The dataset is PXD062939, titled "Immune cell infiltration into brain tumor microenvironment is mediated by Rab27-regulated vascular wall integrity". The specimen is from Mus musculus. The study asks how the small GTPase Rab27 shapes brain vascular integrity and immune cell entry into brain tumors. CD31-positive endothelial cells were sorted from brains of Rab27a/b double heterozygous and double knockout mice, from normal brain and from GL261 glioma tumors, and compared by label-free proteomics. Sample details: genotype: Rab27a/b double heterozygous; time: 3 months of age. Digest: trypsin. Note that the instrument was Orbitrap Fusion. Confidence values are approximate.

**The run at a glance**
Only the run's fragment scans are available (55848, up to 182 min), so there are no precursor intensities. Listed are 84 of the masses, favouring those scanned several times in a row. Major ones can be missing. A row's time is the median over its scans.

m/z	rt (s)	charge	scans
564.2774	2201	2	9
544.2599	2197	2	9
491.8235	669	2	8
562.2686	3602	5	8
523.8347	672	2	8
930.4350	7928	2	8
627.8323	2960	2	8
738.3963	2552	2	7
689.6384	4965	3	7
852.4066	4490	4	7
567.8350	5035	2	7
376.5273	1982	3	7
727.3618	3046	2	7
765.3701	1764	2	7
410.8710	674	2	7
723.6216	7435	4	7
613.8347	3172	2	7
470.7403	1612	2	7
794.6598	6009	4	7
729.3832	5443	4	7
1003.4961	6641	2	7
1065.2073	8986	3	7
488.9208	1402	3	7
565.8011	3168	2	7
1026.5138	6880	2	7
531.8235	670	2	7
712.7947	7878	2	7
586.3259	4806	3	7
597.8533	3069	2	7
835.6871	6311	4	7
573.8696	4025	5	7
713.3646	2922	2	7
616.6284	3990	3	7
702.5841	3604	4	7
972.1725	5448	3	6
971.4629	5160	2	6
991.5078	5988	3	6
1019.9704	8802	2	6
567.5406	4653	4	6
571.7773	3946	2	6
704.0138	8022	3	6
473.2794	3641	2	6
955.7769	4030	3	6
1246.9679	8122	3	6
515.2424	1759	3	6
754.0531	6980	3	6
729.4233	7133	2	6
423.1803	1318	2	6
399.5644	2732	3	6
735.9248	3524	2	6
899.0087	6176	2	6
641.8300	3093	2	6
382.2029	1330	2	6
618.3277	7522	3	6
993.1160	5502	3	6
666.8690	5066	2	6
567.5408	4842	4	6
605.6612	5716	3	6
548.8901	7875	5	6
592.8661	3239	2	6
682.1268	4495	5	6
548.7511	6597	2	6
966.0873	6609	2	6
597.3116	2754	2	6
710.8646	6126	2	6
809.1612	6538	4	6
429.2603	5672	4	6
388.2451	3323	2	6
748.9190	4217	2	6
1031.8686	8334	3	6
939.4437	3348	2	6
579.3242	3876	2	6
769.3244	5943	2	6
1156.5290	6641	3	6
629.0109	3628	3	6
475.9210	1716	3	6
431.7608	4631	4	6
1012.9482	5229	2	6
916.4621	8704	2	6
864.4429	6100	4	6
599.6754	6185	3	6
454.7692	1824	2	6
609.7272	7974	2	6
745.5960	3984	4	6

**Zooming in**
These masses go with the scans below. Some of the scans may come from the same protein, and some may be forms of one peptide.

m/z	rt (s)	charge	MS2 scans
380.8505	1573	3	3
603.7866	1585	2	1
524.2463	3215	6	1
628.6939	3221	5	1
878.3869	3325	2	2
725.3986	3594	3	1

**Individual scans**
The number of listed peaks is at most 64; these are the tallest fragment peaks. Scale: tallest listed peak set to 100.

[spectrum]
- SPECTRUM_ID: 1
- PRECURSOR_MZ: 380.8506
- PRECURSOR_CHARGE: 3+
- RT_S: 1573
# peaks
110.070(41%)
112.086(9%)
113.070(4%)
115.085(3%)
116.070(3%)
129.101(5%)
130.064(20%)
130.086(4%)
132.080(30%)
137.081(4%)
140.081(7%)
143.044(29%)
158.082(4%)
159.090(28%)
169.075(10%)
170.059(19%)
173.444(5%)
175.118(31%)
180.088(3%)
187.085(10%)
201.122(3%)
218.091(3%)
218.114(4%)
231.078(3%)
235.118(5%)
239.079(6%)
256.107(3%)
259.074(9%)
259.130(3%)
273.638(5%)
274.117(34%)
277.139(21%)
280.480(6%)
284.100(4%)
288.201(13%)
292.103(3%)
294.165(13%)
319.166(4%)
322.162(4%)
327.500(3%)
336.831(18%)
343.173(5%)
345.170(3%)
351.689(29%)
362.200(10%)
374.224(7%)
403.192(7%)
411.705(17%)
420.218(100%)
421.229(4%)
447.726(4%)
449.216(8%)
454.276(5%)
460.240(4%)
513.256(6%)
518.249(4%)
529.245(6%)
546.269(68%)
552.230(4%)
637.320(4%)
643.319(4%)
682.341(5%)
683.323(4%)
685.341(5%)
Proposed peptide: DWHRPC[+58.0055]LR
P(correct): 90%
Ions assigned: 110.070 is imm H, 112.086 is imm R-NH3, 159.090 is imm W, 175.118 is y1, 231.078 is int. PC[+58.0055]-CO, 259.074 is int. PC[+58.0055], 273.638 is y4²⁺, 274.117 is a2, 280.480 is y6³⁺, 284.100 is b2-H2O, 288.201 is y2, 294.165 is int. HR, 343.173 is y5-NH3²⁺, 351.689 is y5²⁺, 411.705 is y6-NH3²⁺, 420.218 is y6²⁺, 449.216 is y3, 513.256 is y7²⁺, 529.245 is y4-NH3, 546.269 is y4, 552.230 is int. HRPC[+58.0055], 685.341 is y5-NH3

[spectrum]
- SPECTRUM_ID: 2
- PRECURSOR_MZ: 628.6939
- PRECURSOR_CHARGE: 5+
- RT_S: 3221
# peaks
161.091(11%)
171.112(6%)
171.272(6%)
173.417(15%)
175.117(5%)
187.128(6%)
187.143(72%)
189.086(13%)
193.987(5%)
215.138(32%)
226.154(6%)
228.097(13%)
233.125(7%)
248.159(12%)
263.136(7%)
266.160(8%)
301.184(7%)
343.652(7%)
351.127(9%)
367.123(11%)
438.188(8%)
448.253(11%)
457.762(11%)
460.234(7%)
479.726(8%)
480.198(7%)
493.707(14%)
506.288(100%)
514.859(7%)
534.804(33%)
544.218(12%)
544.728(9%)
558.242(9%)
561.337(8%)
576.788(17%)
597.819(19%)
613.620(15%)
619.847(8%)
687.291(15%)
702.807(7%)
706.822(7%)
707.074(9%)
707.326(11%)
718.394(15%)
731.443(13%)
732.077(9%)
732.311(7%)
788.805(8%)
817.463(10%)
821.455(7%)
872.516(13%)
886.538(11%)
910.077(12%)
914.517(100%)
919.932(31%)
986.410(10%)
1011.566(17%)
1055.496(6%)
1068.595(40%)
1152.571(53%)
Proposed peptide: TLTPGGHAEHDGQPYC[+58.0055]HKPC[+58.0055]YGILFGPK
P(correct): 90%
Ions assigned: 187.143 is a2, 215.138 is b2, 226.154 is y2-H2O, 301.184 is y3, 448.253 is y4, 561.337 is y5, 576.788 is y10²⁺, 613.620 is y15³⁺, 687.291 is int. PYC[+58.0055]HK, 731.443 is y7, 919.932 is y15²⁺, 1152.571 is y10

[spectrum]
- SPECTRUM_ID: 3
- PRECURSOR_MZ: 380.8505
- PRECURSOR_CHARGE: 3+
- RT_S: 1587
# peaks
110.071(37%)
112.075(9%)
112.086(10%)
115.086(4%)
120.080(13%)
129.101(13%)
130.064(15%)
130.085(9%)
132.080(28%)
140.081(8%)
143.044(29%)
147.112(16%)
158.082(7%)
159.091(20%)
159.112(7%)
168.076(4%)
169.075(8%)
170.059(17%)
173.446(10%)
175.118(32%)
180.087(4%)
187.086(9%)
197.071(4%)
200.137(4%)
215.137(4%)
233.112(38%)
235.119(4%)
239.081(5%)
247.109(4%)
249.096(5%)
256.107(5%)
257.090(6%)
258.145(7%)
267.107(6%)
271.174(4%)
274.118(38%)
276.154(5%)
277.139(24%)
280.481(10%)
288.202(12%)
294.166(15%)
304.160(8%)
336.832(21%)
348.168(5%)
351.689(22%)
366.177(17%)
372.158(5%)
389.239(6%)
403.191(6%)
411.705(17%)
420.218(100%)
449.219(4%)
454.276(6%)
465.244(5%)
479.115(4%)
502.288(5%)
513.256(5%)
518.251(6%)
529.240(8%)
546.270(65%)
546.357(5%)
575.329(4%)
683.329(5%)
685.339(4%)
Same precursor as scan 1 and at about the same time. Shared peaks include scan 1's y1, y2, y3, y4, y5²⁺, y6²⁺, y6³⁺ and y7²⁺.
Proposed peptide: DWHRPC[+58.0055]LR
P(correct): 90%
Ions assigned: 110.071 is imm H, 112.086 is imm R-NH3, 159.091 is imm W, 175.118 is y1, 271.174 is y2-NH3, 274.118 is a2, 280.481 is y6³⁺, 288.202 is y2, 294.166 is int. HR, 351.689 is y5²⁺, 372.158 is int. PC[+58.0055]L, 411.705 is y6-NH3²⁺, 420.218 is y6²⁺, 449.219 is y3, 513.256 is y7²⁺, 529.240 is y4-NH3, 546.270 is y4, 685.339 is y5-NH3

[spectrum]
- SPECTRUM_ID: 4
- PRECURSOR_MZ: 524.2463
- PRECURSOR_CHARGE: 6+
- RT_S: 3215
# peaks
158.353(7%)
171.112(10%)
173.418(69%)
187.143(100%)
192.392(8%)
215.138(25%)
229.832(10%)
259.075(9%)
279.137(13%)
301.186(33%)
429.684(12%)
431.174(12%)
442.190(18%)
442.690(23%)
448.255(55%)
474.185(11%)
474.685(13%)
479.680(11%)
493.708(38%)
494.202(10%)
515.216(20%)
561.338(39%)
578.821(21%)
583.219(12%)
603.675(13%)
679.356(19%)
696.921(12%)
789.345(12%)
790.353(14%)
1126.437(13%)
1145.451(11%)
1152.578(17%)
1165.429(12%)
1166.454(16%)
Proposed peptide: TLTPGGHAEHDGQPYC[+58.0055]HKPC[+58.0055]YGILFGPK with an M+1 precursor
P(correct): 60%
Ions assigned: 187.143 is a2, 215.138 is b2, 301.186 is y3, 448.255 is y4, 561.338 is y5, 1152.578 is y10

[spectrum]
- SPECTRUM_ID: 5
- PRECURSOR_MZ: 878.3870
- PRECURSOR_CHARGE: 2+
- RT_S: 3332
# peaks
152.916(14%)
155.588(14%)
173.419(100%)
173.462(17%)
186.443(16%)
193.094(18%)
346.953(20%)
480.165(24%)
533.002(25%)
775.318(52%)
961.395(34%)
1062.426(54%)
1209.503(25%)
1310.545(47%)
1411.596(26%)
Proposed peptide: ASSVTTFTGEPNMC[+58.0055]PR
P(correct): 90%
Ions assigned: 775.318 is y6, 961.395 is y8, 1062.426 is y9, 1209.503 is y10, 1310.545 is y11, 1411.596 is y12

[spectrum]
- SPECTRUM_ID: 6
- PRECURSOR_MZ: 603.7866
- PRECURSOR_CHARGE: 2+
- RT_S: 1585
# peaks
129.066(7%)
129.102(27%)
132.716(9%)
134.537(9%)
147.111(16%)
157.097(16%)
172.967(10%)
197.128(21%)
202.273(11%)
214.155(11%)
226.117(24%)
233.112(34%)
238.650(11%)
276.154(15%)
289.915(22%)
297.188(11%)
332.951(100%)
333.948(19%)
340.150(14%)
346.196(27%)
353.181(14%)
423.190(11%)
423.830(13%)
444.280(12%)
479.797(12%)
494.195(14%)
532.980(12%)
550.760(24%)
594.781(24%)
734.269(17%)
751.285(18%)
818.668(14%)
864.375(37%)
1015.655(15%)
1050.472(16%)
Proposed peptide: VGSVLQEGC[+58.0055]EK
P(correct): 90%
Ions assigned: 129.102 is a2, 147.111 is y1, 157.097 is b2, 226.117 is b3-H2O, 276.154 is y2, 494.195 is y4, 594.781 is prec-H2O²⁺, 734.269 is y6-NH3, 751.285 is y6, 864.375 is y7, 1050.472 is y9

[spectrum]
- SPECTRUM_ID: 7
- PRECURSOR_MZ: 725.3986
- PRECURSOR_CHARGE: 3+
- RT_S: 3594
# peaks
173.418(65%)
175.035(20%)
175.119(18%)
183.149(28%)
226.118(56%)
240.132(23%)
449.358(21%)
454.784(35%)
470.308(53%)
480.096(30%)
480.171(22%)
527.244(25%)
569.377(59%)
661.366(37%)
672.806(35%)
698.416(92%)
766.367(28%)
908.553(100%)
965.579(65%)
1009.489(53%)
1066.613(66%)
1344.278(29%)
Proposed peptide: EKPQTEAPQVTGPIEVPVVR
P(correct): 90%
Ions assigned: 175.119 is y1, 226.118 is int. PQ, 240.132 is b2-H2O, 454.784 is y8²⁺, 470.308 is y4, 527.244 is int. PQTEA, 569.377 is y5, 698.416 is y6, 766.367 is b7-H2O, 908.553 is y8, 965.579 is y9, 1009.489 is b9, 1066.613 is y10

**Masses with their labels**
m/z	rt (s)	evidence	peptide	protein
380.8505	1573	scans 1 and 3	DWHRPC[+58.0055]LR	Crip2
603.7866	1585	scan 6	VGSVLQEGC[+58.0055]EK	Sdha
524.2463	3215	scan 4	TLTPGGHAEHDGQPYC[+58.0055]HKPC[+58.0055]YGILFGPK with an M+1 precursor (uncertain)	Crip2, if the peptide is right
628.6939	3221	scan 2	TLTPGGHAEHDGQPYC[+58.0055]HKPC[+58.0055]YGILFGPK	Crip2
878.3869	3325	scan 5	ASSVTTFTGEPNMC[+58.0055]PR	Crip2
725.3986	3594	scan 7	EKPQTEAPQVTGPIEVPVVR	Crip2

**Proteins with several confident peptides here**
- Scans 1, 2, 3, 5 and 7: 4 peptides of Cysteine-rich protein 2 (Crip2, Q9DCT8). These scans cover residues 78-97, 113-128, 145-152 and 159-186 of its 208 residues. Scan 4 may belong here too.